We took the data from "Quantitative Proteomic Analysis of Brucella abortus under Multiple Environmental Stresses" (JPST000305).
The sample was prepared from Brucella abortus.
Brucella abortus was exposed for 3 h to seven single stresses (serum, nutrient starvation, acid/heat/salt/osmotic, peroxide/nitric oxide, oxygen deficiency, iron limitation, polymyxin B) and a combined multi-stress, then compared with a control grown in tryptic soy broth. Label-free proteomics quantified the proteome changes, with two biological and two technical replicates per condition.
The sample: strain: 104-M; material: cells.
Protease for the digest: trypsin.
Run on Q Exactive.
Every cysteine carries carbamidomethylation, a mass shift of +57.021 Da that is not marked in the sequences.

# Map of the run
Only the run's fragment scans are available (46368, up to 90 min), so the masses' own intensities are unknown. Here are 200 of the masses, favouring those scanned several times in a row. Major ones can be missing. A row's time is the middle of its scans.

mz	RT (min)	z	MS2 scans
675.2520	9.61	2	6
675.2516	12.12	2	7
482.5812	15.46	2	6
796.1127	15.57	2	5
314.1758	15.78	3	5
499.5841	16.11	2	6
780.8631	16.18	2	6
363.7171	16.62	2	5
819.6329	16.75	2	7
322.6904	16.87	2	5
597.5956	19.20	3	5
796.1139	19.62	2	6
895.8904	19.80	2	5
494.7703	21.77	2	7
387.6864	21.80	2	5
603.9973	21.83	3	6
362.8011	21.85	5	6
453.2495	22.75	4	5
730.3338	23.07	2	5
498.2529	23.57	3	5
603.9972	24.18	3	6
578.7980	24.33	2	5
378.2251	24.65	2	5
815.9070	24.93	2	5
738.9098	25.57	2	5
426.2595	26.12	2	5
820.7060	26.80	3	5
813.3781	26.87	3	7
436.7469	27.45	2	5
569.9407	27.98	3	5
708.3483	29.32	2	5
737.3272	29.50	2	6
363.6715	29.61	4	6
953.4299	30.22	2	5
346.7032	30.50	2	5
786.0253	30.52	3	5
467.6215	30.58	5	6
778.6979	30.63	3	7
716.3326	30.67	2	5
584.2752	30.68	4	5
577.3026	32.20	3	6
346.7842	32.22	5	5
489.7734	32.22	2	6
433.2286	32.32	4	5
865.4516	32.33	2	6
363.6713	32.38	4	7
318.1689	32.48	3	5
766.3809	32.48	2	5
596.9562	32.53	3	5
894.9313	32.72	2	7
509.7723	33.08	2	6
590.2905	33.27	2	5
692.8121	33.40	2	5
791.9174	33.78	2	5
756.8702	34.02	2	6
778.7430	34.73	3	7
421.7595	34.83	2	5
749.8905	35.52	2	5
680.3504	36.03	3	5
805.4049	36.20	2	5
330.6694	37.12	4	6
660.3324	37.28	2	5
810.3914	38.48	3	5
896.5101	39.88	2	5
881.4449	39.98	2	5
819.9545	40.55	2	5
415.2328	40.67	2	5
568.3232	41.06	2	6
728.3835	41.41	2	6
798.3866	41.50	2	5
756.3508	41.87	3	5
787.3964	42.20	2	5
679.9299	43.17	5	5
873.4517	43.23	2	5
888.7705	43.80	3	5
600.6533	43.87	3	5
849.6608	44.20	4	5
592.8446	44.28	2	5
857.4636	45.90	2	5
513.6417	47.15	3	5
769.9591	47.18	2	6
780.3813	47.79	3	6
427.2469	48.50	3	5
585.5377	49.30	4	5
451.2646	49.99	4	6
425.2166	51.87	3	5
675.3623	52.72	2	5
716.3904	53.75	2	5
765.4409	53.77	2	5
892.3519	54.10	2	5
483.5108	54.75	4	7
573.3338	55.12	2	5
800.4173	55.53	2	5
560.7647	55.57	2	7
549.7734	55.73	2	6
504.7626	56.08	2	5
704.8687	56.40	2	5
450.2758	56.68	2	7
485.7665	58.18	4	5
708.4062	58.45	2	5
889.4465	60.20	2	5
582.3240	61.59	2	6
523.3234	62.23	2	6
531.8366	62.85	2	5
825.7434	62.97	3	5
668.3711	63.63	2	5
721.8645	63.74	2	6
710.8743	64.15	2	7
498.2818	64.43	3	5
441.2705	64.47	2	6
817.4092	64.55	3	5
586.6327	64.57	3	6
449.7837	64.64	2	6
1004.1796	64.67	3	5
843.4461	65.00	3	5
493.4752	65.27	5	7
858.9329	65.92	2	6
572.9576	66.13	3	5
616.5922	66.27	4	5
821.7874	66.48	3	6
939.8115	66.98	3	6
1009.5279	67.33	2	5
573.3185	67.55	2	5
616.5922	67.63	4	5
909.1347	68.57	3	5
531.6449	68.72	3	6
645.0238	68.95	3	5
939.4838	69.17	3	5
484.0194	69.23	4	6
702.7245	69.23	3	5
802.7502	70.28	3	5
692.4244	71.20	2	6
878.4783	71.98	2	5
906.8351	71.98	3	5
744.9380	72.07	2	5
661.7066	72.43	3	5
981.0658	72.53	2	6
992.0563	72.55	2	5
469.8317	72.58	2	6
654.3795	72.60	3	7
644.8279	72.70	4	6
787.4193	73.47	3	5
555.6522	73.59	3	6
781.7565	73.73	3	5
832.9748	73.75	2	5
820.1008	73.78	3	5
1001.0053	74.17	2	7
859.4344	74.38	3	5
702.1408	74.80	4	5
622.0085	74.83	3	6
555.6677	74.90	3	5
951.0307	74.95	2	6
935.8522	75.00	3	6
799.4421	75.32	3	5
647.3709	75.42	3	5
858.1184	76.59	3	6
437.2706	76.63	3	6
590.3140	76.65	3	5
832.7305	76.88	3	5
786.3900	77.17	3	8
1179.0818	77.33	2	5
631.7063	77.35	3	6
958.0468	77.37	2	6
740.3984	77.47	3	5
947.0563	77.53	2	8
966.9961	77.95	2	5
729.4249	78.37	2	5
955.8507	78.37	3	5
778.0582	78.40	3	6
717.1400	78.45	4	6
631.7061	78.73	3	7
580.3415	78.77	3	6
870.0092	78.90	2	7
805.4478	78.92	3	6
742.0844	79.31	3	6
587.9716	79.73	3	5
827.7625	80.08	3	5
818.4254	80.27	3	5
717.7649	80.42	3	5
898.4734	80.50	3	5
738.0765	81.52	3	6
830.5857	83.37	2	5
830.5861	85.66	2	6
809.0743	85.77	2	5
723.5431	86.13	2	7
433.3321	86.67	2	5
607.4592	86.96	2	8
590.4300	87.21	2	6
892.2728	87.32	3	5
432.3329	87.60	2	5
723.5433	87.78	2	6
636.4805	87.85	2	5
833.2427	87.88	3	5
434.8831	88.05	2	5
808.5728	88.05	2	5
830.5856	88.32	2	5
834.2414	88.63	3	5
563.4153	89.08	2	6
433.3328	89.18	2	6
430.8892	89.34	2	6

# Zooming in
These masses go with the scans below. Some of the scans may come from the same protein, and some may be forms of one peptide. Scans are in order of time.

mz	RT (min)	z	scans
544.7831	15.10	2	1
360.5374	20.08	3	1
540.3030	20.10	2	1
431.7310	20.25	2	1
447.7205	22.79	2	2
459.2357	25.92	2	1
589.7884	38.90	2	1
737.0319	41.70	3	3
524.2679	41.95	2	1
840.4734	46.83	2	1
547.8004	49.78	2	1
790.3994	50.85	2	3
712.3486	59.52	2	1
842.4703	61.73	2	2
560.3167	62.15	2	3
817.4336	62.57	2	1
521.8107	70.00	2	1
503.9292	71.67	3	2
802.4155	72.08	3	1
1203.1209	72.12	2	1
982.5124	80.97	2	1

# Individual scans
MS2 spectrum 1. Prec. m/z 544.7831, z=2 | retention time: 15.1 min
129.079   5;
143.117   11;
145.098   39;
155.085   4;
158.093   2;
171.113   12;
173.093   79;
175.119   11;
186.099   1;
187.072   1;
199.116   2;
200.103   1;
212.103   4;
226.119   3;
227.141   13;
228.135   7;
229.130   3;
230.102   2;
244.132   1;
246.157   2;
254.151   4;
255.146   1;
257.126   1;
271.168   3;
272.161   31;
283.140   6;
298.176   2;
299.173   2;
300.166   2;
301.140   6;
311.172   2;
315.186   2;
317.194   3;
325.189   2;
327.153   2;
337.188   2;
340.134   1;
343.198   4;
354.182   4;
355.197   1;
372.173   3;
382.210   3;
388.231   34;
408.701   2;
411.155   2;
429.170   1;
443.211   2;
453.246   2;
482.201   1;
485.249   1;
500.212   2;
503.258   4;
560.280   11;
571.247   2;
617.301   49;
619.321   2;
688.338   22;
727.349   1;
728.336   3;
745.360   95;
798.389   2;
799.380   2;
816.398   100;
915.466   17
Top hit: TAVAGAGGDAAAR picked at isotope +1
P(correct): 0.99
Source protein: ATP-dependent RNA helicase, DEAD/DEAH box family (BruAb1_0121, Q57FP7)
Peak annotations:
129.079   5 (?);
143.117   11 (int(AV-CO));
145.098   39 (a2);
155.085   4 (?);
158.093   2 (y1-NH3);
171.113   12 (int(AV));
173.093   79 (b2);
175.119   11 (y1);
186.099   1 (?);
187.072   1 (int(DA));
199.116   2 (?);
200.103   1 (int(AGA));
212.103   4 (?);
226.119   3 (?);
227.141   13 (?);
228.135   7 (int(VAG));
229.130   3 (y2-NH3);
230.102   2 (?);
244.132   1 (?);
246.157   2 (y2);
254.151   4 (b3-H2O);
255.146   1 (?);
257.126   1 (int(AGAG));
271.168   3 (?);
272.161   31 (b3);
283.140   6 (?);
298.176   2 (?);
299.173   2 (int(AVAG));
300.166   2 (y3-NH3);
301.140   6 (?);
311.172   2 (?);
315.186   2 (?);
317.194   3 (y3);
325.189   2 (b4-H2O);
327.153   2 (?);
337.188   2 (?);
340.134   1 (?);
343.198   4 (b4);
354.182   4 (?);
355.197   1 (?);
372.173   3 (?);
382.210   3 (b5-H2O);
388.231   34 (y4);
408.701   2 (y10++);
411.155   2 (?);
429.170   1 (?);
443.211   2 (?);
453.246   2 (b6-H2O);
482.201   1 (?);
485.249   1 (y5-H2O);
500.212   2 (?);
503.258   4 (y5);
560.280   11 (y6);
571.247   2 (?);
617.301   49 (y7);
619.321   2 (?);
688.338   22 (y8);
727.349   1 (y9-H2O);
728.336   3 (y9-NH3);
745.360   95 (y9);
798.389   2 (y10-H2O);
799.380   2 (?);
816.398   100 (y10);
915.466   17 (y11)

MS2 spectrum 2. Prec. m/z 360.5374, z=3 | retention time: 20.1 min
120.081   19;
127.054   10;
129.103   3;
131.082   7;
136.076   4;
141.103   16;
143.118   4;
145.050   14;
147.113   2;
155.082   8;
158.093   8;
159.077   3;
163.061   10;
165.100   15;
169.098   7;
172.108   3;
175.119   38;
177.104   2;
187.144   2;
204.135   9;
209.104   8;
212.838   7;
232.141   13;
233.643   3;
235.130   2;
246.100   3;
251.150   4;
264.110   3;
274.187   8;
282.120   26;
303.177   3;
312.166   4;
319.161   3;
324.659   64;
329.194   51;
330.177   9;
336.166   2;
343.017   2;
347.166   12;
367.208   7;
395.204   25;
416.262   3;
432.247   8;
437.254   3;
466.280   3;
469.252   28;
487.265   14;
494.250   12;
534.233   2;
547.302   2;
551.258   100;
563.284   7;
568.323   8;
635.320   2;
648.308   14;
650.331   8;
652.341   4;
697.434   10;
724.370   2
Top hit: GSHIVVGTPGR
P(correct): 0.99
Source protein: ATP-dependent RNA helicase, DEAD/DEAH box family (BruAb1_0121, Q57FP7)
Peak annotations:
120.081   19 (?);
127.054   10 (?);
129.103   3 (?);
131.082   7 (?);
136.076   4 (?);
141.103   16 (?);
143.118   4 (?);
145.050   14 (?);
147.113   2 (?);
155.082   8 (?);
158.093   8 (y1-NH3);
159.077   3 (?);
163.061   10 (?);
165.100   15 (y3++);
169.098   7 (?);
172.108   3 (?);
175.119   38 (y1);
177.104   2 (?);
187.144   2 (?);
204.135   9 (?);
209.104   8 (?);
212.838   7 (?);
232.141   13 (y2);
233.643   3 (?);
235.130   2 (y5-H2O++);
246.100   3 (?);
251.150   4 (?);
264.110   3 (b3-H2O);
274.187   8 (?);
282.120   26 (b3);
303.177   3 (?);
312.166   4 (y3-NH3);
319.161   3 (?);
324.659   64 (?);
329.194   51 (y3);
330.177   9 (?);
336.166   2 (?);
343.017   2 (?);
347.166   12 (?);
367.208   7 (a4);
395.204   25 (b4);
416.262   3 (?);
432.247   8 (?);
437.254   3 (int(SHIV));
466.280   3 (?);
469.252   28 (y5-H2O);
487.265   14 (y5);
494.250   12 (?);
534.233   2 (?);
547.302   2 (?);
551.258   100 (?);
563.284   7 (?);
568.323   8 (y6-H2O);
635.320   2 (?);
648.308   14 (?);
650.331   8 (?);
652.341   4 (?);
697.434   10 (?);
724.370   2 (?)

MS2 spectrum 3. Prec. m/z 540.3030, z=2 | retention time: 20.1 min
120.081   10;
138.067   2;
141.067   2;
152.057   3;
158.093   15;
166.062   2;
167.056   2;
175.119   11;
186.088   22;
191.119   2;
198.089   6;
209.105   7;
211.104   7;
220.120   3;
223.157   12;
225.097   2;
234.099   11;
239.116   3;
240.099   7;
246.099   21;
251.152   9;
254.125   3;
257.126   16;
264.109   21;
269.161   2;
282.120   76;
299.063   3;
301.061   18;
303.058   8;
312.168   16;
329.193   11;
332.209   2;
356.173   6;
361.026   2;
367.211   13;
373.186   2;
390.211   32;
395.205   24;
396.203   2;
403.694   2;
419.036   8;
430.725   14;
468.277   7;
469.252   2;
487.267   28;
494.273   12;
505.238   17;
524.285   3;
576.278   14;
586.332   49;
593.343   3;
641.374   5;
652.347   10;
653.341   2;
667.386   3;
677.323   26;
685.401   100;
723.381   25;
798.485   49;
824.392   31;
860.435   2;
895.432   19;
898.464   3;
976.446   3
Same neutral mass as scan 2, at another charge and at about the same time. The peaks in common include scan 2's b3, b4, y1, y3 and y5.
Top hit: GSHIVVGTPGR
P(correct): 0.99
Source protein: ATP-dependent RNA helicase, DEAD/DEAH box family (BruAb1_0121, Q57FP7)
Peak annotations:
120.081   10 (?);
138.067   2 (?);
141.067   2 (?);
152.057   3 (?);
158.093   15 (y1-NH3);
166.062   2 (?);
167.056   2 (?);
175.119   11 (y1);
186.088   22 (?);
191.119   2 (?);
198.089   6 (?);
209.105   7 (?);
211.104   7 (?);
220.120   3 (?);
223.157   12 (int(HI-CO));
225.097   2 (int(SH));
234.099   11 (?);
239.116   3 (?);
240.099   7 (?);
246.099   21 (?);
251.152   9 (int(HI));
254.125   3 (a3);
257.126   16 (?);
264.109   21 (b3-H2O);
269.161   2 (?);
282.120   76 (b3);
299.063   3 (?);
301.061   18 (?);
303.058   8 (?);
312.168   16 (y3-NH3);
329.193   11 (y3);
332.209   2 (?);
356.173   6 (?);
361.026   2 (?);
367.211   13 (a4);
373.186   2 (?);
390.211   32 (?);
395.205   24 (b4);
396.203   2 (?);
403.694   2 (?);
419.036   8 (?);
430.725   14 (?);
468.277   7 (y9++);
469.252   2 (y5-H2O);
487.267   28 (y5);
494.273   12 (b5);
505.238   17 (?);
524.285   3 (?);
576.278   14 (?);
586.332   49 (y6);
593.343   3 (b6);
641.374   5 (?);
652.347   10 (?);
653.341   2 (?);
667.386   3 (y7-H2O);
677.323   26 (?);
685.401   100 (y7);
723.381   25 (?);
798.485   49 (y8);
824.392   31 (?);
860.435   2 (?);
895.432   19 (?);
898.464   3 (?);
976.446   3 (?)

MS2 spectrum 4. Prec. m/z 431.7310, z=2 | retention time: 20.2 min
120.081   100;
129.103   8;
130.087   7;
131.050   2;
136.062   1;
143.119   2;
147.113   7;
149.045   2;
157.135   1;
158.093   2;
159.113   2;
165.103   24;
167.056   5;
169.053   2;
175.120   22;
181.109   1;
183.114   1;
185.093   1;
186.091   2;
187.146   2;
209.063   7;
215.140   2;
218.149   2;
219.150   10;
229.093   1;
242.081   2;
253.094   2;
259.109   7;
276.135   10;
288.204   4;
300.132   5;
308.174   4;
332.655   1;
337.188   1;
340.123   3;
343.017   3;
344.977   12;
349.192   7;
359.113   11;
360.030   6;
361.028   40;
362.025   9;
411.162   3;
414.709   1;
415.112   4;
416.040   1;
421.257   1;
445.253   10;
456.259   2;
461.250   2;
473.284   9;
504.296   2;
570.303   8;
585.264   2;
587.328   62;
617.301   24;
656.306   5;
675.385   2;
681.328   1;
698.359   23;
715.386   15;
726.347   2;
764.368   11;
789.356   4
Top hit: FQNNALR
P(correct): 0.99
Source protein: ATP-dependent RNA helicase, DEAD/DEAH box family (BruAb1_0121, Q57FP7)
Peak annotations:
120.081   100 (imm F);
129.103   8 (?);
130.087   7 (?);
131.050   2 (?);
136.062   1 (?);
143.119   2 (?);
147.113   7 (?);
149.045   2 (?);
157.135   1 (?);
158.093   2 (y1-NH3);
159.113   2 (?);
165.103   24 (?);
167.056   5 (?);
169.053   2 (?);
175.120   22 (y1);
181.109   1 (?);
183.114   1 (?);
185.093   1 (?);
186.091   2 (?);
187.146   2 (?);
209.063   7 (?);
215.140   2 (?);
218.149   2 (?);
219.150   10 (?);
229.093   1 (int(NN));
242.081   2 (?);
253.094   2 (?);
259.109   7 (b2-NH3);
276.135   10 (b2);
288.204   4 (y2);
300.132   5 (int(NNA));
308.174   4 (?);
332.655   1 (?);
337.188   1 (?);
340.123   3 (?);
343.017   3 (?);
344.977   12 (?);
349.192   7 (?);
359.113   11 (?);
360.030   6 (?);
361.028   40 (?);
362.025   9 (?);
411.162   3 (?);
414.709   1 (?);
415.112   4 (?);
416.040   1 (?);
421.257   1 (?);
445.253   10 (?);
456.259   2 (y4-NH3);
461.250   2 (?);
473.284   9 (y4);
504.296   2 (?);
570.303   8 (y5-NH3);
585.264   2 (?);
587.328   62 (y5);
617.301   24 (?);
656.306   5 (?);
675.385   2 (?);
681.328   1 (?);
698.359   23 (y6-NH3);
715.386   15 (y6);
726.347   2 (?);
764.368   11 (?);
789.356   4 (?)

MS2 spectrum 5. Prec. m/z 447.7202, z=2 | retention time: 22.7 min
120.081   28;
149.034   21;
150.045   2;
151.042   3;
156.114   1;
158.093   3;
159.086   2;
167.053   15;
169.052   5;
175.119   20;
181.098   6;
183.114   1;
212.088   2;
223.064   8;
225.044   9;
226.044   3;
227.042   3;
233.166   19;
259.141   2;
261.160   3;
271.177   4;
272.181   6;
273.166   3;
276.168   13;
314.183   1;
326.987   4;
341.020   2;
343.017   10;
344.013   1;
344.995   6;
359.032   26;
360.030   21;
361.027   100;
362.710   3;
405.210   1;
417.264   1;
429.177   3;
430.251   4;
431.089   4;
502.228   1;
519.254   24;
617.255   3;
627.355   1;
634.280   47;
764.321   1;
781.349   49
Top hit: IFDNETR
P(correct): 0.99
Source protein: ATP-dependent RNA helicase, DEAD/DEAH box family (BruAb1_0121, Q57FP7)
Peak annotations:
120.081   28 (imm F);
149.034   21 (?);
150.045   2 (?);
151.042   3 (?);
156.114   1 (?);
158.093   3 (y1-NH3);
159.086   2 (?);
167.053   15 (?);
169.052   5 (?);
175.119   20 (y1);
181.098   6 (?);
183.114   1 (?);
212.088   2 (?);
223.064   8 (?);
225.044   9 (?);
226.044   3 (?);
227.042   3 (?);
233.166   19 (a2);
259.141   2 (y2-NH3);
261.160   3 (b2);
271.177   4 (?);
272.181   6 (?);
273.166   3 (?);
276.168   13 (y2);
314.183   1 (?);
326.987   4 (?);
341.020   2 (?);
343.017   10 (?);
344.013   1 (?);
344.995   6 (?);
359.032   26 (?);
360.030   21 (?);
361.027   100 (?);
362.710   3 (?);
405.210   1 (y3);
417.264   1 (?);
429.177   3 (?);
430.251   4 (?);
431.089   4 (?);
502.228   1 (y4-NH3);
519.254   24 (y4);
617.255   3 (y5-NH3);
627.355   1 (?);
634.280   47 (y5);
764.321   1 (y6-NH3);
781.349   49 (y6)

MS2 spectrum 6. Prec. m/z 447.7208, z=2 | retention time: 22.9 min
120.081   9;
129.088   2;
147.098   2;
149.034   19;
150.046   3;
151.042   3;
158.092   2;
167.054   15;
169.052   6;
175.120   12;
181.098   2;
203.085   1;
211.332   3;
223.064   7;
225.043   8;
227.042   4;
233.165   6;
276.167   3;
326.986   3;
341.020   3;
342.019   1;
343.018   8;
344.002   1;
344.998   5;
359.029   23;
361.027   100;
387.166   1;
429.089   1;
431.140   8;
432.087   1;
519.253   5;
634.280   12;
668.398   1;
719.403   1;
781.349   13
Same precursor as scan 5 and at about the same time. Recurring here: that scan's y1, y2, y4, y5 and y6.
Top hit: IFDNETR
P(correct): 0.99
Source protein: ATP-dependent RNA helicase, DEAD/DEAH box family (BruAb1_0121, Q57FP7)
Peak annotations:
120.081   9 (imm F);
129.088   2 (?);
147.098   2 (?);
149.034   19 (?);
150.046   3 (?);
151.042   3 (?);
158.092   2 (y1-NH3);
167.054   15 (?);
169.052   6 (?);
175.120   12 (y1);
181.098   2 (?);
203.085   1 (?);
211.332   3 (?);
223.064   7 (?);
225.043   8 (?);
227.042   4 (?);
233.165   6 (a2);
276.167   3 (y2);
326.986   3 (?);
341.020   3 (?);
342.019   1 (?);
343.018   8 (?);
344.002   1 (?);
344.998   5 (?);
359.029   23 (?);
361.027   100 (?);
387.166   1 (?);
429.089   1 (?);
431.140   8 (?);
432.087   1 (?);
519.253   5 (y4);
634.280   12 (y5);
668.398   1 (?);
719.403   1 (?);
781.349   13 (y6)

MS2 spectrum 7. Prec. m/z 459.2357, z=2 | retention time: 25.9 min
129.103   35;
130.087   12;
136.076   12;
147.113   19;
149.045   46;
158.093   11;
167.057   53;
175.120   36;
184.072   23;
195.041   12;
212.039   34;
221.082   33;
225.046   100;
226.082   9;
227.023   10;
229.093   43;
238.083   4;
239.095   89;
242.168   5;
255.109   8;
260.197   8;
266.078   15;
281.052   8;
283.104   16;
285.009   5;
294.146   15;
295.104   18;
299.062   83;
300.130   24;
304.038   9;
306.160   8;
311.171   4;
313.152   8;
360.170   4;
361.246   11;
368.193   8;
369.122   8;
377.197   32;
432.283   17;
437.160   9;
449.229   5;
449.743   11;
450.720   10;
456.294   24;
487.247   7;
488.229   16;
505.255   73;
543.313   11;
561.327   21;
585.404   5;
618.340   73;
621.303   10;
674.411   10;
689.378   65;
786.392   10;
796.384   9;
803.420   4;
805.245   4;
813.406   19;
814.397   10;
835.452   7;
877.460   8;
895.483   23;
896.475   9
Top hit: NNALQAMR
P(correct): 0.99
Source protein: ATP-dependent RNA helicase, DEAD/DEAH box family (BruAb1_0121, Q57FP7)
Peak annotations:
129.103   35 (?);
130.087   12 (?);
136.076   12 (?);
147.113   19 (?);
149.045   46 (?);
158.093   11 (y1-NH3);
167.057   53 (?);
175.120   36 (y1);
184.072   23 (?);
195.041   12 (?);
212.039   34 (?);
221.082   33 (?);
225.046   100 (?);
226.082   9 (?);
227.023   10 (?);
229.093   43 (b2);
238.083   4 (?);
239.095   89 (?);
242.168   5 (?);
255.109   8 (?);
260.197   8 (?);
266.078   15 (?);
281.052   8 (?);
283.104   16 (b3-NH3);
285.009   5 (?);
294.146   15 (?);
295.104   18 (?);
299.062   83 (?);
300.130   24 (b3);
304.038   9 (?);
306.160   8 (y2);
311.171   4 (?);
313.152   8 (?);
360.170   4 (y3-NH3);
361.246   11 (?);
368.193   8 (?);
369.122   8 (?);
377.197   32 (y3);
432.283   17 (?);
437.160   9 (?);
449.229   5 (?);
449.743   11 (?);
450.720   10 (precursor-NH3++);
456.294   24 (?);
487.247   7 (y4-H2O);
488.229   16 (y4-NH3);
505.255   73 (y4);
543.313   11 (?);
561.327   21 (?);
585.404   5 (?);
618.340   73 (y5);
621.303   10 (?);
674.411   10 (?);
689.378   65 (y6);
786.392   10 (y7-NH3);
796.384   9 (?);
803.420   4 (y7);
805.245   4 (?);
813.406   19 (?);
814.397   10 (?);
835.452   7 (?);
877.460   8 (?);
895.483   23 (?);
896.475   9 (?)
Probable second peptide in the scan: QNIEATIK, 2+, precursor 458.76. Ions: y1 147.11, y2 260.20, y3 361.25, y4 432.28, y5 561.33, y6 674.41

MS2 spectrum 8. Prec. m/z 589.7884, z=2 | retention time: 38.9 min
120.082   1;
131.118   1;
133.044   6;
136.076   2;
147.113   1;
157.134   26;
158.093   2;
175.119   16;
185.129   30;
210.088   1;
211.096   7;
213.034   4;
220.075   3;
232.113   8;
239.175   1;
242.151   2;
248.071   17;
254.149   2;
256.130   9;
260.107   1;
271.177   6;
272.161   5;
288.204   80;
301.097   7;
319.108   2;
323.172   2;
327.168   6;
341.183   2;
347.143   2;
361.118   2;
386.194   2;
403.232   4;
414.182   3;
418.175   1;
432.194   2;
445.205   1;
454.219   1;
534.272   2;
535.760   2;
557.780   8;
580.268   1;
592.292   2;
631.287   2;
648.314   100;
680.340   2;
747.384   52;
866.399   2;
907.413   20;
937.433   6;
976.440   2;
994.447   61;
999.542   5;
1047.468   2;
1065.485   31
Top hit: IASCVGGMDIR
P(correct): 0.99
Source protein: ATP-dependent RNA helicase, DEAD/DEAH box family (BruAb1_0121, Q57FP7)
Peak annotations:
120.082   1 (?);
131.118   1 (?);
133.044   6 (imm C(cam));
136.076   2 (?);
147.113   1 (?);
157.134   26 (a2);
158.093   2 (y1-NH3);
175.119   16 (y1);
185.129   30 (b2);
210.088   1 (?);
211.096   7 (?);
213.034   4 (?);
220.075   3 (int(SC-CO));
232.113   8 (int(CV-CO));
239.175   1 (?);
242.151   2 (?);
248.071   17 (int(SC));
254.149   2 (b3-H2O);
256.130   9 (?);
260.107   1 (int(CV));
271.177   6 (y2-NH3);
272.161   5 (b3);
288.204   80 (y2);
301.097   7 (int(ASC-H2O));
319.108   2 (int(ASC));
323.172   2 (?);
327.168   6 (?);
341.183   2 (?);
347.143   2 (?);
361.118   2 (int(GGMD));
386.194   2 (?);
403.232   4 (y3);
414.182   3 (b4-H2O);
418.175   1 (int(ASCV));
432.194   2 (b4);
445.205   1 (y8-H2O++);
454.219   1 (?);
534.272   2 (y4);
535.760   2 (?);
557.780   8 (?);
580.268   1 (?);
592.292   2 (?);
631.287   2 (y6-NH3);
648.314   100 (y6);
680.340   2 (?);
747.384   52 (y7);
866.399   2 (?);
907.413   20 (y8);
937.433   6 (?);
976.440   2 (y9-H2O);
994.447   61 (y9);
999.542   5 (?);
1047.468   2 (y10-H2O);
1065.485   31 (y10)

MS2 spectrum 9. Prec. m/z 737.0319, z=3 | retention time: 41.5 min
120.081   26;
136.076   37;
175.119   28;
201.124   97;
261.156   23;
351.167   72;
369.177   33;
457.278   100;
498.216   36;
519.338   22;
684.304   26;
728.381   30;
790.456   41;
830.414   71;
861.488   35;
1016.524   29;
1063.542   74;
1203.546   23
Top hit: EVASYPAAEEVSDAPVHPVGGK
P(correct): 0.90
Source protein: ATP-dependent RNA helicase, DEAD/DEAH box family (BruAb1_0121, Q57FP7)
Peak annotations:
120.081   26 (?);
136.076   37 (imm Y);
175.119   28 (?);
201.124   97 (a2);
261.156   23 (y3);
351.167   72 (?);
369.177   33 (b4-H2O);
457.278   100 (y5);
498.216   36 (int(PAAEE));
519.338   22 (?);
684.304   26 (?);
728.381   30 (?);
790.456   41 (y8);
830.414   71 (y17++);
861.488   35 (y9);
1016.524   29 (?);
1063.542   74 (y11);
1203.546   23 (?)

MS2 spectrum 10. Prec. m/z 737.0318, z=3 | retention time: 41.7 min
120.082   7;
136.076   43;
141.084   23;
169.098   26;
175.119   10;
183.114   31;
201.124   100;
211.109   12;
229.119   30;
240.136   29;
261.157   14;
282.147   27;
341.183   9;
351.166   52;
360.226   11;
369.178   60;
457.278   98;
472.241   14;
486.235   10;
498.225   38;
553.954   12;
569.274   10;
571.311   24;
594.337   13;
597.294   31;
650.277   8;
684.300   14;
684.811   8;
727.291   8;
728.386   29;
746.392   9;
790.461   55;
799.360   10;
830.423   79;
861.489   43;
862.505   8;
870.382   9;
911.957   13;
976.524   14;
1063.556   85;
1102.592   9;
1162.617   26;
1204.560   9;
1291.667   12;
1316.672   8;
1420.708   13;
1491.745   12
The same precursor as scan 9 and at about the same time. Recurring here: that scan's y3, y5, y8, y9, y11 and y17++.
Top hit: EVASYPAAEEVSDAPVHPVGGK
P(correct): 0.99
Source protein: ATP-dependent RNA helicase, DEAD/DEAH box family (BruAb1_0121, Q57FP7)
Peak annotations:
120.082   7 (?);
136.076   43 (imm Y);
141.084   23 (?);
169.098   26 (int(PA));
175.119   10 (?);
183.114   31 (?);
201.124   100 (a2);
211.109   12 (b2-H2O);
229.119   30 (b2);
240.136   29 (int(PAA));
261.157   14 (y3);
282.147   27 (b3-H2O);
341.183   9 (?);
351.166   52 (?);
360.226   11 (y4);
369.178   60 (b4-H2O);
457.278   98 (y5);
472.241   14 (?);
486.235   10 (?);
498.225   38 (?);
553.954   12 (?);
569.274   10 (?);
571.311   24 (?);
594.337   13 (y6);
597.294   31 (int(PAAEEV));
650.277   8 (?);
684.300   14 (?);
684.811   8 (?);
727.291   8 (?);
728.386   29 (?);
746.392   9 (?);
790.461   55 (y8);
799.360   10 (?);
830.423   79 (y17++);
861.489   43 (y9);
862.505   8 (?);
870.382   9 (?);
911.957   13 (y18++);
976.524   14 (y10);
1063.556   85 (y11);
1102.592   9 (?);
1162.617   26 (y12);
1204.560   9 (?);
1291.667   12 (y13);
1316.672   8 (?);
1420.708   13 (y14);
1491.745   12 (y15)

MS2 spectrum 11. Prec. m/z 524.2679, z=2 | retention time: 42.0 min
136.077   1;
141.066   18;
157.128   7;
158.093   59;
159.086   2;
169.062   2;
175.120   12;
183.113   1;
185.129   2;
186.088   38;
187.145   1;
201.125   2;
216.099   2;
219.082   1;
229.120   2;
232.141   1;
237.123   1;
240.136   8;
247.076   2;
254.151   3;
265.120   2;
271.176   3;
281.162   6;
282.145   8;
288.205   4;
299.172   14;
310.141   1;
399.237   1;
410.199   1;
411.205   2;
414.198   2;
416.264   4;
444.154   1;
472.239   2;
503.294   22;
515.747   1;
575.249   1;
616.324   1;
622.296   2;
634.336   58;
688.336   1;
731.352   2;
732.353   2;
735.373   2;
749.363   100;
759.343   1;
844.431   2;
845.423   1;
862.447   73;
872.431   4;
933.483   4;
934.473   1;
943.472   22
Top hit: NALDMSQLR
P(correct): 0.99
Source protein: ATP-dependent RNA helicase, DEAD/DEAH box family (BruAb1_0121, Q57FP7)
Peak annotations:
136.077   1 (?);
141.066   18 (?);
157.128   7 (?);
158.093   59 (a2);
159.086   2 (?);
169.062   2 (b2-NH3);
175.120   12 (y1);
183.113   1 (?);
185.129   2 (int(AL));
186.088   38 (b2);
187.145   1 (?);
201.125   2 (int(LD-CO));
216.099   2 (int(SQ));
219.082   1 (int(MS));
229.120   2 (int(LD));
232.141   1 (?);
237.123   1 (?);
240.136   8 (?);
247.076   2 (int(DM));
254.151   3 (?);
265.120   2 (?);
271.176   3 (a3);
281.162   6 (b3-H2O);
282.145   8 (b3-NH3);
288.205   4 (y2);
299.172   14 (b3);
310.141   1 (?);
399.237   1 (y3-NH3);
410.199   1 (?);
411.205   2 (?);
414.198   2 (b4);
416.264   4 (y3);
444.154   1 (?);
472.239   2 (?);
503.294   22 (y4);
515.747   1 (?);
575.249   1 (?);
616.324   1 (y5-H2O);
622.296   2 (?);
634.336   58 (y5);
688.336   1 (?);
731.352   2 (y6-H2O);
732.353   2 (?);
735.373   2 (?);
749.363   100 (y6);
759.343   1 (?);
844.431   2 (y7-H2O);
845.423   1 (y7-NH3);
862.447   73 (y7);
872.431   4 (?);
933.483   4 (y8);
934.473   1 (?);
943.472   22 (?)

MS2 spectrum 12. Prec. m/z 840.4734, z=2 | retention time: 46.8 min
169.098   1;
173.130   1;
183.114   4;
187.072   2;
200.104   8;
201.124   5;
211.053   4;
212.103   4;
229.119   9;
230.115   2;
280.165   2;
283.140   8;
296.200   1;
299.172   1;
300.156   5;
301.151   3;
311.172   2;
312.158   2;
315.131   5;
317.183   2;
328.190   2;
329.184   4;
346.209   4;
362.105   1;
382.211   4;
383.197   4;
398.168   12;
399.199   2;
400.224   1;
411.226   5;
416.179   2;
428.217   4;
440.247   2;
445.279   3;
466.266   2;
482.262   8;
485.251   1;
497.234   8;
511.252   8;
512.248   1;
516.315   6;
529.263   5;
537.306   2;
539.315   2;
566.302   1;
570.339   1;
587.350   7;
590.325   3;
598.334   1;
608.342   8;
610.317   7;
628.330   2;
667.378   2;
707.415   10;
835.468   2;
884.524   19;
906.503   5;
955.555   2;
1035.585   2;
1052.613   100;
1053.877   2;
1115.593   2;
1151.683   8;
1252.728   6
Top hit: LDAQTVPAPSIAAVQAK
P(correct): 0.99
Source protein: ATP-dependent RNA helicase, DEAD/DEAH box family (BruAb1_0121, Q57FP7)
Peak annotations:
169.098   1 (int(PA));
173.130   1 (?);
183.114   4 (?);
187.072   2 (int(DA));
200.104   8 (int(AQ));
201.124   5 (a2);
211.053   4 (?);
212.103   4 (int(QT-H2O));
229.119   9 (b2);
230.115   2 (int(QT));
280.165   2 (?);
283.140   8 (int(AQT-H2O));
296.200   1 (?);
299.172   1 (int(AVQ));
300.156   5 (b3);
301.151   3 (int(AQT));
311.172   2 (?);
312.158   2 (?);
315.131   5 (int(DAQ));
317.183   2 (?);
328.190   2 (?);
329.184   4 (y3-NH3);
346.209   4 (y3);
362.105   1 (?);
382.211   4 (?);
383.197   4 (?);
398.168   12 (?);
399.199   2 (?);
400.224   1 (?);
411.226   5 (?);
416.179   2 (int(DAQT));
428.217   4 (b4);
440.247   2 (?);
445.279   3 (y4);
466.266   2 (int(PAPSI));
482.262   8 (?);
485.251   1 (?);
497.234   8 (?);
511.252   8 (b5-H2O);
512.248   1 (?);
516.315   6 (y5);
529.263   5 (b5);
537.306   2 (int(PAPSIA));
539.315   2 (?);
566.302   1 (?);
570.339   1 (?);
587.350   7 (y6);
590.325   3 (?);
598.334   1 (?);
608.342   8 (?);
610.317   7 (b6-H2O);
628.330   2 (b6);
667.378   2 (?);
707.415   10 (?);
835.468   2 (?);
884.524   19 (y9);
906.503   5 (?);
955.555   2 (y10);
1035.585   2 (y11-NH3);
1052.613   100 (y11);
1053.877   2 (?);
1115.593   2 (?);
1151.683   8 (y12);
1252.728   6 (y13)

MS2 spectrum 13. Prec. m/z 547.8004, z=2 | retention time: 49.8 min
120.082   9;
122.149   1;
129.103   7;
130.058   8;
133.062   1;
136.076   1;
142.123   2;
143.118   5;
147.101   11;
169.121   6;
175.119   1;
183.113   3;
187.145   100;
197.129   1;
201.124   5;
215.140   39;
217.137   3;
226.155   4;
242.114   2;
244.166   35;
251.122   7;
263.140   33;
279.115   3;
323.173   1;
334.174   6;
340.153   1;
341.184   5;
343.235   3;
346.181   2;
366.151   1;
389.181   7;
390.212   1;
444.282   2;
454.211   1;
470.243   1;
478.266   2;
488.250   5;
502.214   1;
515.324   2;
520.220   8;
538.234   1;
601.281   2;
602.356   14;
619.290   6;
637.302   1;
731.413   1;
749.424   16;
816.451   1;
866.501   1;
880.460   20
Top hit: TLMFSATVPK
P(correct): 0.99
Source protein: ATP-dependent RNA helicase, DEAD/DEAH box family (BruAb1_0121, Q57FP7)
Peak annotations:
120.082   9 (imm F);
122.149   1 (?);
129.103   7 (y1-H2O);
130.058   8 (?);
133.062   1 (?);
136.076   1 (?);
142.123   2 (?);
143.118   5 (?);
147.101   11 (?);
169.121   6 (?);
175.119   1 (?);
183.113   3 (int(TV-H2O));
187.145   100 (a2);
197.129   1 (b2-H2O);
201.124   5 (int(TV));
215.140   39 (b2);
217.137   3 (?);
226.155   4 (y2-H2O);
242.114   2 (?);
244.166   35 (y2);
251.122   7 (int(MF-CO));
263.140   33 (?);
279.115   3 (int(MF));
323.173   1 (?);
334.174   6 (?);
340.153   1 (?);
341.184   5 (?);
343.235   3 (y3);
346.181   2 (b3);
366.151   1 (int(MFS));
389.181   7 (?);
390.212   1 (?);
444.282   2 (y4);
454.211   1 (?);
470.243   1 (?);
478.266   2 (?);
488.250   5 (?);
502.214   1 (?);
515.324   2 (y5);
520.220   8 (?);
538.234   1 (?);
601.281   2 (?);
602.356   14 (y6);
619.290   6 (?);
637.302   1 (?);
731.413   1 (y7-H2O);
749.424   16 (y7);
816.451   1 (?);
866.501   1 (?);
880.460   20 (y8)

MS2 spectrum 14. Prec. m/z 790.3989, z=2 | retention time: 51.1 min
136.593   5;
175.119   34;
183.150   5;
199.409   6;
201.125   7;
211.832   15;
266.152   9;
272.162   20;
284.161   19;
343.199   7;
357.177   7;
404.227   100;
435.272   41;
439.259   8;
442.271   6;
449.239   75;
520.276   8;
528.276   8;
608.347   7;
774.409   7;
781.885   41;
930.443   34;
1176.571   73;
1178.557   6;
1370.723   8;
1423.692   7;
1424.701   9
Top hit: RELEWLYADTGAR
P(correct): 0.85
Source protein: ATP-dependent RNA helicase, DEAD/DEAH box family (BruAb1_0121, Q57FP7)
Peak annotations:
136.593   5 (?);
175.119   34 (y1);
183.150   5 (?);
199.409   6 (?);
201.125   7 (?);
211.832   15 (?);
266.152   9 (?);
272.162   20 (?);
284.161   19 (?);
343.199   7 (?);
357.177   7 (?);
404.227   100 (y4);
435.272   41 (?);
439.259   8 (?);
442.271   6 (?);
449.239   75 (?);
520.276   8 (?);
528.276   8 (b4);
608.347   7 (?);
774.409   7 (?);
781.885   41 (precursor-NH3++);
930.443   34 (?);
1176.571   73 (b9);
1178.557   6 (?);
1370.723   8 (?);
1423.692   7 (y12);
1424.701   9 (y12 iso1)

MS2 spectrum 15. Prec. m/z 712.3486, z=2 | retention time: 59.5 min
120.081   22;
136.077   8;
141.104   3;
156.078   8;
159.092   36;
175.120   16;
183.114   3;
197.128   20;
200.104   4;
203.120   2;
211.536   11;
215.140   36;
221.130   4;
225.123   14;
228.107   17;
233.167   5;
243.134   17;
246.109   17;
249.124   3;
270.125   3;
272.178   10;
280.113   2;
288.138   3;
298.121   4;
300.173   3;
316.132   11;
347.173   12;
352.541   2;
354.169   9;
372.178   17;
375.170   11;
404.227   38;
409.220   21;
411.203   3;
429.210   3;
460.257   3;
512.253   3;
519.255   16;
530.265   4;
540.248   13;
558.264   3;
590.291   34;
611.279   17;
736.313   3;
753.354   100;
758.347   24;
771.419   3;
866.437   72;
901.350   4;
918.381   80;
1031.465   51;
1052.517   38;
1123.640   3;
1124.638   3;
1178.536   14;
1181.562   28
Against scan 14, the neutral mass is about 156.10 Da lighter. Shared peaks include scan 14's y1 and y4. Moved by the same mass: scan 14's b4 to 372.18 (b3 here).
Top hit: ELEWLYADTGAR
P(correct): 0.99
Source protein: ATP-dependent RNA helicase, DEAD/DEAH box family (BruAb1_0121, Q57FP7)
Peak annotations:
120.081   22 (?);
136.077   8 (imm Y);
141.104   3 (?);
156.078   8 (?);
159.092   36 (imm W);
175.120   16 (y1);
183.114   3 (?);
197.128   20 (?);
200.104   4 (?);
203.120   2 (?);
211.536   11 (?);
215.140   36 (a2);
221.130   4 (?);
225.123   14 (b2-H2O);
228.107   17 (?);
233.167   5 (?);
243.134   17 (b2);
246.109   17 (?);
249.124   3 (?);
270.125   3 (?);
272.178   10 (int(WL-CO));
280.113   2 (?);
288.138   3 (?);
298.121   4 (int(EW-H2O));
300.173   3 (int(WL));
316.132   11 (int(EW));
347.173   12 (?);
352.541   2 (?);
354.169   9 (b3-H2O);
372.178   17 (b3);
375.170   11 (?);
404.227   38 (y4);
409.220   21 (?);
411.203   3 (?);
429.210   3 (?);
460.257   3 (?);
512.253   3 (?);
519.255   16 (y5);
530.265   4 (?);
540.248   13 (b4-H2O);
558.264   3 (?);
590.291   34 (y6);
611.279   17 (?);
736.313   3 (?);
753.354   100 (y7);
758.347   24 (?);
771.419   3 (?);
866.437   72 (y8);
901.350   4 (?);
918.381   80 (?);
1031.465   51 (?);
1052.517   38 (y9);
1123.640   3 (?);
1124.638   3 (?);
1178.536   14 (b10);
1181.562   28 (y10)

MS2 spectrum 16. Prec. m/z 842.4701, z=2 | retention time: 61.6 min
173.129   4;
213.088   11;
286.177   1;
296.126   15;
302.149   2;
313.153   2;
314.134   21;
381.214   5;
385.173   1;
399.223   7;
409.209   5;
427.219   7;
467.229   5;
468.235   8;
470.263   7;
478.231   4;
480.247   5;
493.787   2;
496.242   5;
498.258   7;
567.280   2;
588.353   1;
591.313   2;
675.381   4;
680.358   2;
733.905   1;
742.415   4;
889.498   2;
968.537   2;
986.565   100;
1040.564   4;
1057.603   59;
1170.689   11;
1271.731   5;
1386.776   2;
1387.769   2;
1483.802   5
Top hit: SLPDTIAPTLSGALTAR
P(correct): 0.99
Source protein: ATP-dependent RNA helicase, DEAD/DEAH box family (BruAb1_0121, Q57FP7)
Peak annotations:
173.129   4 (a2);
213.088   11 (int(PD));
286.177   1 (int(TIA));
296.126   15 (int(PDT-H2O));
302.149   2 (?);
313.153   2 (?);
314.134   21 (int(PDT));
381.214   5 (?);
385.173   1 (?);
399.223   7 (int(PTLS));
409.209   5 (?);
427.219   7 (int(LPDT));
467.229   5 (?);
468.235   8 (?);
470.263   7 (?);
478.231   4 (?);
480.247   5 (?);
493.787   2 (y10++);
496.242   5 (b5-H2O);
498.258   7 (int(PDTIA));
567.280   2 (?);
588.353   1 (y6);
591.313   2 (?);
675.381   4 (y7);
680.358   2 (b7-H2O);
733.905   1 (y15-NH3++);
742.415   4 (y15++);
889.498   2 (y9);
968.537   2 (y10-H2O);
986.565   100 (y10);
1040.564   4 (y11-NH3);
1057.603   59 (y11);
1170.689   11 (y12);
1271.731   5 (y13);
1386.776   2 (y14);
1387.769   2 (y14 iso1);
1483.802   5 (y15)

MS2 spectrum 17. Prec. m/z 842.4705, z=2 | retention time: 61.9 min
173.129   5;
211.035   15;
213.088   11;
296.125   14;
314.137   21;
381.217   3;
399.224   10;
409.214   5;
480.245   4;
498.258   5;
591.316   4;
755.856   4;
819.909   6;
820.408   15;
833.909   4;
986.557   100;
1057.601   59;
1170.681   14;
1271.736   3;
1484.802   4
Same precursor as scan 16 and at about the same time. Recurring here: that scan's y10, y11, y12 and y13.
Top hit: SLPDTIAPTLSGALTAR
P(correct): 0.90
Source protein: ATP-dependent RNA helicase, DEAD/DEAH box family (BruAb1_0121, Q57FP7)
Peak annotations:
173.129   5 (a2);
211.035   15 (?);
213.088   11 (int(PD));
296.125   14 (int(PDT-H2O));
314.137   21 (int(PDT));
381.217   3 (?);
399.224   10 (int(PTLS));
409.214   5 (?);
480.245   4 (?);
498.258   5 (int(PDTIA));
591.316   4 (?);
755.856   4 (?);
819.909   6 (?);
820.408   15 (?);
833.909   4 (?);
986.557   100 (y10);
1057.601   59 (y11);
1170.681   14 (y12);
1271.736   3 (y13);
1484.802   4 (?)

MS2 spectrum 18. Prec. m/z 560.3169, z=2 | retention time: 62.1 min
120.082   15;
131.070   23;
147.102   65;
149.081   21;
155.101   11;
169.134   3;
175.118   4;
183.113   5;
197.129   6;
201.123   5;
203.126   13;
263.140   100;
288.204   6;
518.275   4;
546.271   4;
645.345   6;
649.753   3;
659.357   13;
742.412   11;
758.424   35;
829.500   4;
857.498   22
Top hit: KGTCVLVVPF
P(correct): 0.85
Source protein: ATP-dependent RNA helicase, DEAD/DEAH box family (BruAb1_0121, Q57FP7)
Peak annotations:
120.082   15 (imm F);
131.070   23 (?);
147.102   65 (?);
149.081   21 (?);
155.101   11 (?);
169.134   3 (int(VP-CO));
175.118   4 (?);
183.113   5 (?);
197.129   6 (int(VP));
201.123   5 (?);
203.126   13 (?);
263.140   100 (y2);
288.204   6 (?);
518.275   4 (a5);
546.271   4 (b5);
645.345   6 (?);
649.753   3 (?);
659.357   13 (b6);
742.412   11 (?);
758.424   35 (b7);
829.500   4 (a8);
857.498   22 (b8)

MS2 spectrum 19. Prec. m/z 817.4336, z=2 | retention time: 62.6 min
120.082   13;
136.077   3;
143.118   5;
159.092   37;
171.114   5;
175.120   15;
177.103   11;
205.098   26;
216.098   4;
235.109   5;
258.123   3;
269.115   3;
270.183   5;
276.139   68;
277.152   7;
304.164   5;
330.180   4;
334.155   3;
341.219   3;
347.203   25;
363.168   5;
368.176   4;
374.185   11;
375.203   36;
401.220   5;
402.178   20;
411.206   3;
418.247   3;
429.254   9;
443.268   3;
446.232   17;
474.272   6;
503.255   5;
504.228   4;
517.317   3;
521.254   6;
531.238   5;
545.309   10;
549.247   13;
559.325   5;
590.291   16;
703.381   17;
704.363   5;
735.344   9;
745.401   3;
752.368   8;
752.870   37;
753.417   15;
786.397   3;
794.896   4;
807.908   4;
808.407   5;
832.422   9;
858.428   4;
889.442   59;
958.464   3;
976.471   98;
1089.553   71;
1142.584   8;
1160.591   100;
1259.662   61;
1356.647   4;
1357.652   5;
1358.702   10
Top hit: GFAVVALSGELSQAER
P(correct): 0.99
Source protein: ATP-dependent RNA helicase, DEAD/DEAH box family (BruAb1_0121, Q57FP7)
Peak annotations:
120.082   13 (imm F);
136.077   3 (?);
143.118   5 (int(AV-CO));
159.092   37 (?);
171.114   5 (int(AV));
175.120   15 (y1);
177.103   11 (a2);
205.098   26 (b2);
216.098   4 (int(SQ));
235.109   5 (?);
258.123   3 (b3-H2O);
269.115   3 (?);
270.183   5 (int(AVV));
276.139   68 (b3);
277.152   7 (?);
304.164   5 (y2);
330.180   4 (?);
334.155   3 (?);
341.219   3 (int(AVVA));
347.203   25 (?);
363.168   5 (?);
368.176   4 (?);
374.185   11 (?);
375.203   36 (b4);
401.220   5 (?);
402.178   20 (?);
411.206   3 (?);
418.247   3 (?);
429.254   9 (?);
443.268   3 (?);
446.232   17 (?);
474.272   6 (b5);
503.255   5 (y4);
504.228   4 (?);
517.317   3 (a6);
521.254   6 (?);
531.238   5 (?);
545.309   10 (b6);
549.247   13 (?);
559.325   5 (?);
590.291   16 (y5);
703.381   17 (y6);
704.363   5 (?);
735.344   9 (?);
745.401   3 (?);
752.368   8 (?);
752.870   37 (?);
753.417   15 (?);
786.397   3 (?);
794.896   4 (?);
807.908   4 (?);
808.407   5 (?);
832.422   9 (y7);
858.428   4 (?);
889.442   59 (y8);
958.464   3 (y9-H2O);
976.471   98 (y9);
1089.553   71 (y10);
1142.584   8 (y11-H2O);
1160.591   100 (y11);
1259.662   61 (b13);
1356.647   4 (?);
1357.652   5 (?);
1358.702   10 (?)

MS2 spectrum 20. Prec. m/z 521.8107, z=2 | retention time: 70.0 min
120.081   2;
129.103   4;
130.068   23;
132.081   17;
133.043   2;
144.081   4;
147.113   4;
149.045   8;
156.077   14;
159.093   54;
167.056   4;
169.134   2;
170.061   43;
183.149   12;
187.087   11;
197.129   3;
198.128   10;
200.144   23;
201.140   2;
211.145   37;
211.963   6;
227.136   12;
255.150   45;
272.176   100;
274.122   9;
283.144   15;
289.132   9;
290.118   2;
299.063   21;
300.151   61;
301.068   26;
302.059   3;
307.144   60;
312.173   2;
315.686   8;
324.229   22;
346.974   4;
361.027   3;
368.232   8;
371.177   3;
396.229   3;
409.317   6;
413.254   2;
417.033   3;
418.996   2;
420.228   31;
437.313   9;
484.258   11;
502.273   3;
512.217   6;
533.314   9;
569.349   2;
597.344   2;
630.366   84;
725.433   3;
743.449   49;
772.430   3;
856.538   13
Top hit: WLLPLICK
P(correct): 0.99
Source protein: ATP-dependent RNA helicase, DEAD/DEAH box family (BruAb1_0121, Q57FP7)
Peak annotations:
120.081   2 (?);
129.103   4 (y1-H2O);
130.068   23 (?);
132.081   17 (?);
133.043   2 (imm C(cam));
144.081   4 (?);
147.113   4 (y1);
149.045   8 (?);
156.077   14 (?);
159.093   54 (imm W);
167.056   4 (?);
169.134   2 (?);
170.061   43 (?);
183.149   12 (int(LP-CO));
187.087   11 (?);
197.129   3 (?);
198.128   10 (?);
200.144   23 (?);
201.140   2 (?);
211.145   37 (int(LP));
211.963   6 (?);
227.136   12 (?);
255.150   45 (?);
272.176   100 (a2);
274.122   9 (int(IC));
283.144   15 (?);
289.132   9 (y2-H2O);
290.118   2 (y2-NH3);
299.063   21 (?);
300.151   61 (?);
301.068   26 (?);
302.059   3 (?);
307.144   60 (y2);
312.173   2 (?);
315.686   8 (y5++);
324.229   22 (int(LLP));
346.974   4 (?);
361.027   3 (?);
368.232   8 (?);
371.177   3 (?);
396.229   3 (?);
409.317   6 (?);
413.254   2 (b3);
417.033   3 (?);
418.996   2 (?);
420.228   31 (y3);
437.313   9 (int(LLPL));
484.258   11 (int(PLIC));
502.273   3 (?);
512.217   6 (?);
533.314   9 (y4);
569.349   2 (?);
597.344   2 (?);
630.366   84 (y5);
725.433   3 (?);
743.449   49 (y6);
772.430   3 (?);
856.538   13 (y7)

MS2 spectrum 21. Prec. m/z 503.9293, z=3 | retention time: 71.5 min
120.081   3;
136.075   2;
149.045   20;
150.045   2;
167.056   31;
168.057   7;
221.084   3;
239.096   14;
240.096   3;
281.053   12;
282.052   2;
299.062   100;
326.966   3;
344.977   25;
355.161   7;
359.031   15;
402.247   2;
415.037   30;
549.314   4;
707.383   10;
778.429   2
Top hit: YTPEQIASAFLNR
P(correct): 0.90
Source protein: ATP-dependent RNA helicase, DEAD/DEAH box family (BruAb1_0121, Q57FP7)
Peak annotations:
120.081   3 (imm F);
136.075   2 (imm Y);
149.045   20 (?);
150.045   2 (?);
167.056   31 (?);
168.057   7 (?);
221.084   3 (?);
239.096   14 (?);
240.096   3 (?);
281.053   12 (?);
282.052   2 (?);
299.062   100 (?);
326.966   3 (?);
344.977   25 (?);
355.161   7 (?);
359.031   15 (?);
402.247   2 (y3);
415.037   30 (?);
549.314   4 (y4);
707.383   10 (y6);
778.429   2 (y7)

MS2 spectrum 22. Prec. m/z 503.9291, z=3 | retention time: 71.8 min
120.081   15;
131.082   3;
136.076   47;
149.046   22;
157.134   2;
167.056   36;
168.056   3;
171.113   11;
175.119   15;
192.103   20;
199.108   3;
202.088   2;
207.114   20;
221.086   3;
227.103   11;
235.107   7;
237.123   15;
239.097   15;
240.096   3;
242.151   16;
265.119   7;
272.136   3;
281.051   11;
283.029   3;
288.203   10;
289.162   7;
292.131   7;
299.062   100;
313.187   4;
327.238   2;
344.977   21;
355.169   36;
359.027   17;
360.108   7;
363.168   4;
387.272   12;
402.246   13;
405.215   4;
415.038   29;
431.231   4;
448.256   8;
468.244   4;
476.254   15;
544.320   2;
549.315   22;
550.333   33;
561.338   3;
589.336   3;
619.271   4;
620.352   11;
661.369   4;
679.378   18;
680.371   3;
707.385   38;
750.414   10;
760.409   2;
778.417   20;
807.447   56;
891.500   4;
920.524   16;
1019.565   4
The same precursor as scan 21 and at about the same time. Recurring here: scan 21's y3, y4, y6 and y7.
Top hit: YTPEQIASAFLNR
P(correct): 0.99
Source protein: ATP-dependent RNA helicase, DEAD/DEAH box family (BruAb1_0121, Q57FP7)
Peak annotations:
120.081   15 (imm F);
131.082   3 (?);
136.076   47 (imm Y);
149.046   22 (?);
157.134   2 (?);
167.056   36 (?);
168.056   3 (?);
171.113   11 (?);
175.119   15 (y1);
192.103   20 (?);
199.108   3 (?);
202.088   2 (?);
207.114   20 (?);
221.086   3 (?);
227.103   11 (?);
235.107   7 (?);
237.123   15 (a2);
239.097   15 (?);
240.096   3 (?);
242.151   16 (?);
265.119   7 (b2);
272.136   3 (y2-NH3);
281.051   11 (?);
283.029   3 (?);
288.203   10 (?);
289.162   7 (y2);
292.131   7 (?);
299.062   100 (?);
313.187   4 (int(QIA));
327.238   2 (?);
344.977   21 (?);
355.169   36 (?);
359.027   17 (?);
360.108   7 (?);
363.168   4 (?);
387.272   12 (?);
402.246   13 (y3);
405.215   4 (?);
415.038   29 (?);
431.231   4 (?);
448.256   8 (?);
468.244   4 (int(PEQI));
476.254   15 (?);
544.320   2 (?);
549.315   22 (y4);
550.333   33 (?);
561.338   3 (?);
589.336   3 (?);
619.271   4 (b5);
620.352   11 (y5);
661.369   4 (?);
679.378   18 (?);
680.371   3 (?);
707.385   38 (y6);
750.414   10 (?);
760.409   2 (y7-H2O);
778.417   20 (y7);
807.447   56 (?);
891.500   4 (y8);
920.524   16 (?);
1019.565   4 (y9)
Probable second peptide in the scan: AYGLAIIGAEYVLR, 3+, precursor 503.62. Ions: b2 235.11, y2 288.20, b3 292.13, y3 387.27, b4 405.22, b5 476.25, y4 550.33, b6 589.34, y5 679.38, y6 750.41, y8 920.52

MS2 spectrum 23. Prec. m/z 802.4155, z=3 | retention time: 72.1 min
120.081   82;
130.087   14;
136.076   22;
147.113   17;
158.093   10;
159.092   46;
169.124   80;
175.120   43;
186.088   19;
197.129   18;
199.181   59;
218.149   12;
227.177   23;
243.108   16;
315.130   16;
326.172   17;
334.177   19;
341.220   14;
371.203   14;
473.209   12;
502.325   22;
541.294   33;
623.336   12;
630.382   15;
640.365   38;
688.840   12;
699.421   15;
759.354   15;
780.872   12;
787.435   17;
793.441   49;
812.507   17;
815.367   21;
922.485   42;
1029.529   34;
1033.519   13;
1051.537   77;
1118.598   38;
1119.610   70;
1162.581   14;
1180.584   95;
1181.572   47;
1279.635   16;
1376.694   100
Top hit: ILNAEVFNQPVEEEYQELLK
P(correct): 0.99
Source protein: ATP-dependent RNA helicase, DEAD/DEAH box family (BruAb1_0121, Q57FP7)
Peak annotations:
120.081   82 (imm F);
130.087   14 (y1-NH3);
136.076   22 (imm Y);
147.113   17 (y1);
158.093   10 (int(NA-CO));
159.092   46 (?);
169.124   80 (?);
175.120   43 (?);
186.088   19 (int(NA));
197.129   18 (int(PV));
199.181   59 (a2);
218.149   12 (?);
227.177   23 (b2);
243.108   16 (int(NQ));
315.130   16 (int(NAE));
326.172   17 (int(PVE));
334.177   19 (?);
341.220   14 (b3);
371.203   14 (?);
473.209   12 (?);
502.325   22 (y4);
541.294   33 (b5);
623.336   12 (b6-NH3);
630.382   15 (y5);
640.365   38 (b6);
688.840   12 (y11++);
699.421   15 (?);
759.354   15 (?);
780.872   12 (?);
787.435   17 (b7);
793.441   49 (y6);
812.507   17 (?);
815.367   21 (?);
922.485   42 (y7);
1029.529   34 (b9);
1033.519   13 (y8-H2O);
1051.537   77 (y8);
1118.598   38 (?);
1119.610   70 (?);
1162.581   14 (y9-H2O);
1180.584   95 (y9);
1181.572   47 (?);
1279.635   16 (y10);
1376.694   100 (y11)

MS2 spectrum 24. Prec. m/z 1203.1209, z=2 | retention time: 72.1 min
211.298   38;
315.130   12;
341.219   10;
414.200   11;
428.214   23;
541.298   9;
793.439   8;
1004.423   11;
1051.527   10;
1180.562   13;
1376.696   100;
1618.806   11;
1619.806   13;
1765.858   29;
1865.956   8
The same neutral mass as scan 23, at another charge and at about the same time. The peaks in common include that scan's b3, b5, y6, y8, y9 and y11.
Top hit: ILNAEVFNQPVEEEYQELLK
P(correct): 0.90
Source protein: ATP-dependent RNA helicase, DEAD/DEAH box family (BruAb1_0121, Q57FP7)
Peak annotations:
211.298   38 (?);
315.130   12 (int(NAE));
341.219   10 (b3);
414.200   11 (int(NAEV));
428.214   23 (int(LNAE));
541.298   9 (b5);
793.439   8 (y6);
1004.423   11 (?);
1051.527   10 (y8);
1180.562   13 (y9);
1376.696   100 (y11);
1618.806   11 (y13);
1619.806   13 (y13 iso1);
1765.858   29 (y14);
1865.956   8 (?)

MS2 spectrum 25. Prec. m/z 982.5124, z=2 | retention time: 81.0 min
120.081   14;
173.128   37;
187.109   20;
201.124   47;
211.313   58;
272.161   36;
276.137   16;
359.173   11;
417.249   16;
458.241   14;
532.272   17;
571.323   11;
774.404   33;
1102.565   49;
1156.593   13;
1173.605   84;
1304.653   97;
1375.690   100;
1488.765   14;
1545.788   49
Top hit: TVAFGLAMANTILEDELR
P(correct): 0.99
Source protein: ATP-dependent RNA helicase, DEAD/DEAH box family (BruAb1_0121, Q57FP7)
Peak annotations:
120.081   14 (imm F);
173.128   37 (a2);
187.109   20 (?);
201.124   47 (b2);
211.313   58 (?);
272.161   36 (b3);
276.137   16 (int(AFG));
359.173   11 (?);
417.249   16 (y3);
458.241   14 (b5-H2O);
532.272   17 (y4);
571.323   11 (b6-H2O);
774.404   33 (y6);
1102.565   49 (y9);
1156.593   13 (y10-NH3);
1173.605   84 (y10);
1304.653   97 (y11);
1375.690   100 (y12);
1488.765   14 (y13);
1545.788   49 (y14)

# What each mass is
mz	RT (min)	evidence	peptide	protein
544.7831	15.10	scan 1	TAVAGAGGDAAAR picked at isotope +1	ATP-dependent RNA helicase, DEAD/DEAH box family (Q57FP7)
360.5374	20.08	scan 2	GSHIVVGTPGR	ATP-dependent RNA helicase, DEAD/DEAH box family (Q57FP7)
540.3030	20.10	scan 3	GSHIVVGTPGR	ATP-dependent RNA helicase, DEAD/DEAH box family (Q57FP7)
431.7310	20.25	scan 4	FQNNALR	ATP-dependent RNA helicase, DEAD/DEAH box family (Q57FP7)
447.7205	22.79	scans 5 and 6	IFDNETR	ATP-dependent RNA helicase, DEAD/DEAH box family (Q57FP7)
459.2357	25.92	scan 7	NNALQAMR	ATP-dependent RNA helicase, DEAD/DEAH box family (Q57FP7)
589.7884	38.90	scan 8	IASCVGGMDIR	ATP-dependent RNA helicase, DEAD/DEAH box family (Q57FP7)
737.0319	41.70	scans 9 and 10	EVASYPAAEEVSDAPVHPVGGK	ATP-dependent RNA helicase, DEAD/DEAH box family (Q57FP7)
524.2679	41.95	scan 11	NALDMSQLR	ATP-dependent RNA helicase, DEAD/DEAH box family (Q57FP7)
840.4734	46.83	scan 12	LDAQTVPAPSIAAVQAK	ATP-dependent RNA helicase, DEAD/DEAH box family (Q57FP7)
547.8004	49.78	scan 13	TLMFSATVPK	ATP-dependent RNA helicase, DEAD/DEAH box family (Q57FP7)
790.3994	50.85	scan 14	RELEWLYADTGAR	ATP-dependent RNA helicase, DEAD/DEAH box family (Q57FP7)
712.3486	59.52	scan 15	ELEWLYADTGAR	ATP-dependent RNA helicase, DEAD/DEAH box family (Q57FP7)
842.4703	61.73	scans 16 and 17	SLPDTIAPTLSGALTAR	ATP-dependent RNA helicase, DEAD/DEAH box family (Q57FP7)
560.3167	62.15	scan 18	KGTCVLVVPF	ATP-dependent RNA helicase, DEAD/DEAH box family (Q57FP7)
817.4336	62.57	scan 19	GFAVVALSGELSQAER	ATP-dependent RNA helicase, DEAD/DEAH box family (Q57FP7)
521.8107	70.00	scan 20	WLLPLICK	ATP-dependent RNA helicase, DEAD/DEAH box family (Q57FP7)
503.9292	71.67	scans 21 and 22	YTPEQIASAFLNR	ATP-dependent RNA helicase, DEAD/DEAH box family (Q57FP7)
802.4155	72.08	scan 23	ILNAEVFNQPVEEEYQELLK	ATP-dependent RNA helicase, DEAD/DEAH box family (Q57FP7)
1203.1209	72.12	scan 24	ILNAEVFNQPVEEEYQELLK	ATP-dependent RNA helicase, DEAD/DEAH box family (Q57FP7)
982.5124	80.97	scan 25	TVAFGLAMANTILEDELR	ATP-dependent RNA helicase, DEAD/DEAH box family (Q57FP7)

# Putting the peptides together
- Scans 1, 2, 3, 4, 5, 6, 7, 8, 9, 10, 11, 12, 13, 14, 15, 16, 17, 18, 19, 20, 21, 22, 23, 24 and 25: 19 peptides of ATP-dependent RNA helicase, DEAD/DEAH box family (BruAb1_0121, Q57FP7). These scans cover residues 2-18, 51-68, 92-115, 124-134, 142-150, 182-191, 200-206, 268-291, 341-350, 365-381, 386-405, 411-445, 498-505, 519-525 and 554-566 of its 626 residues.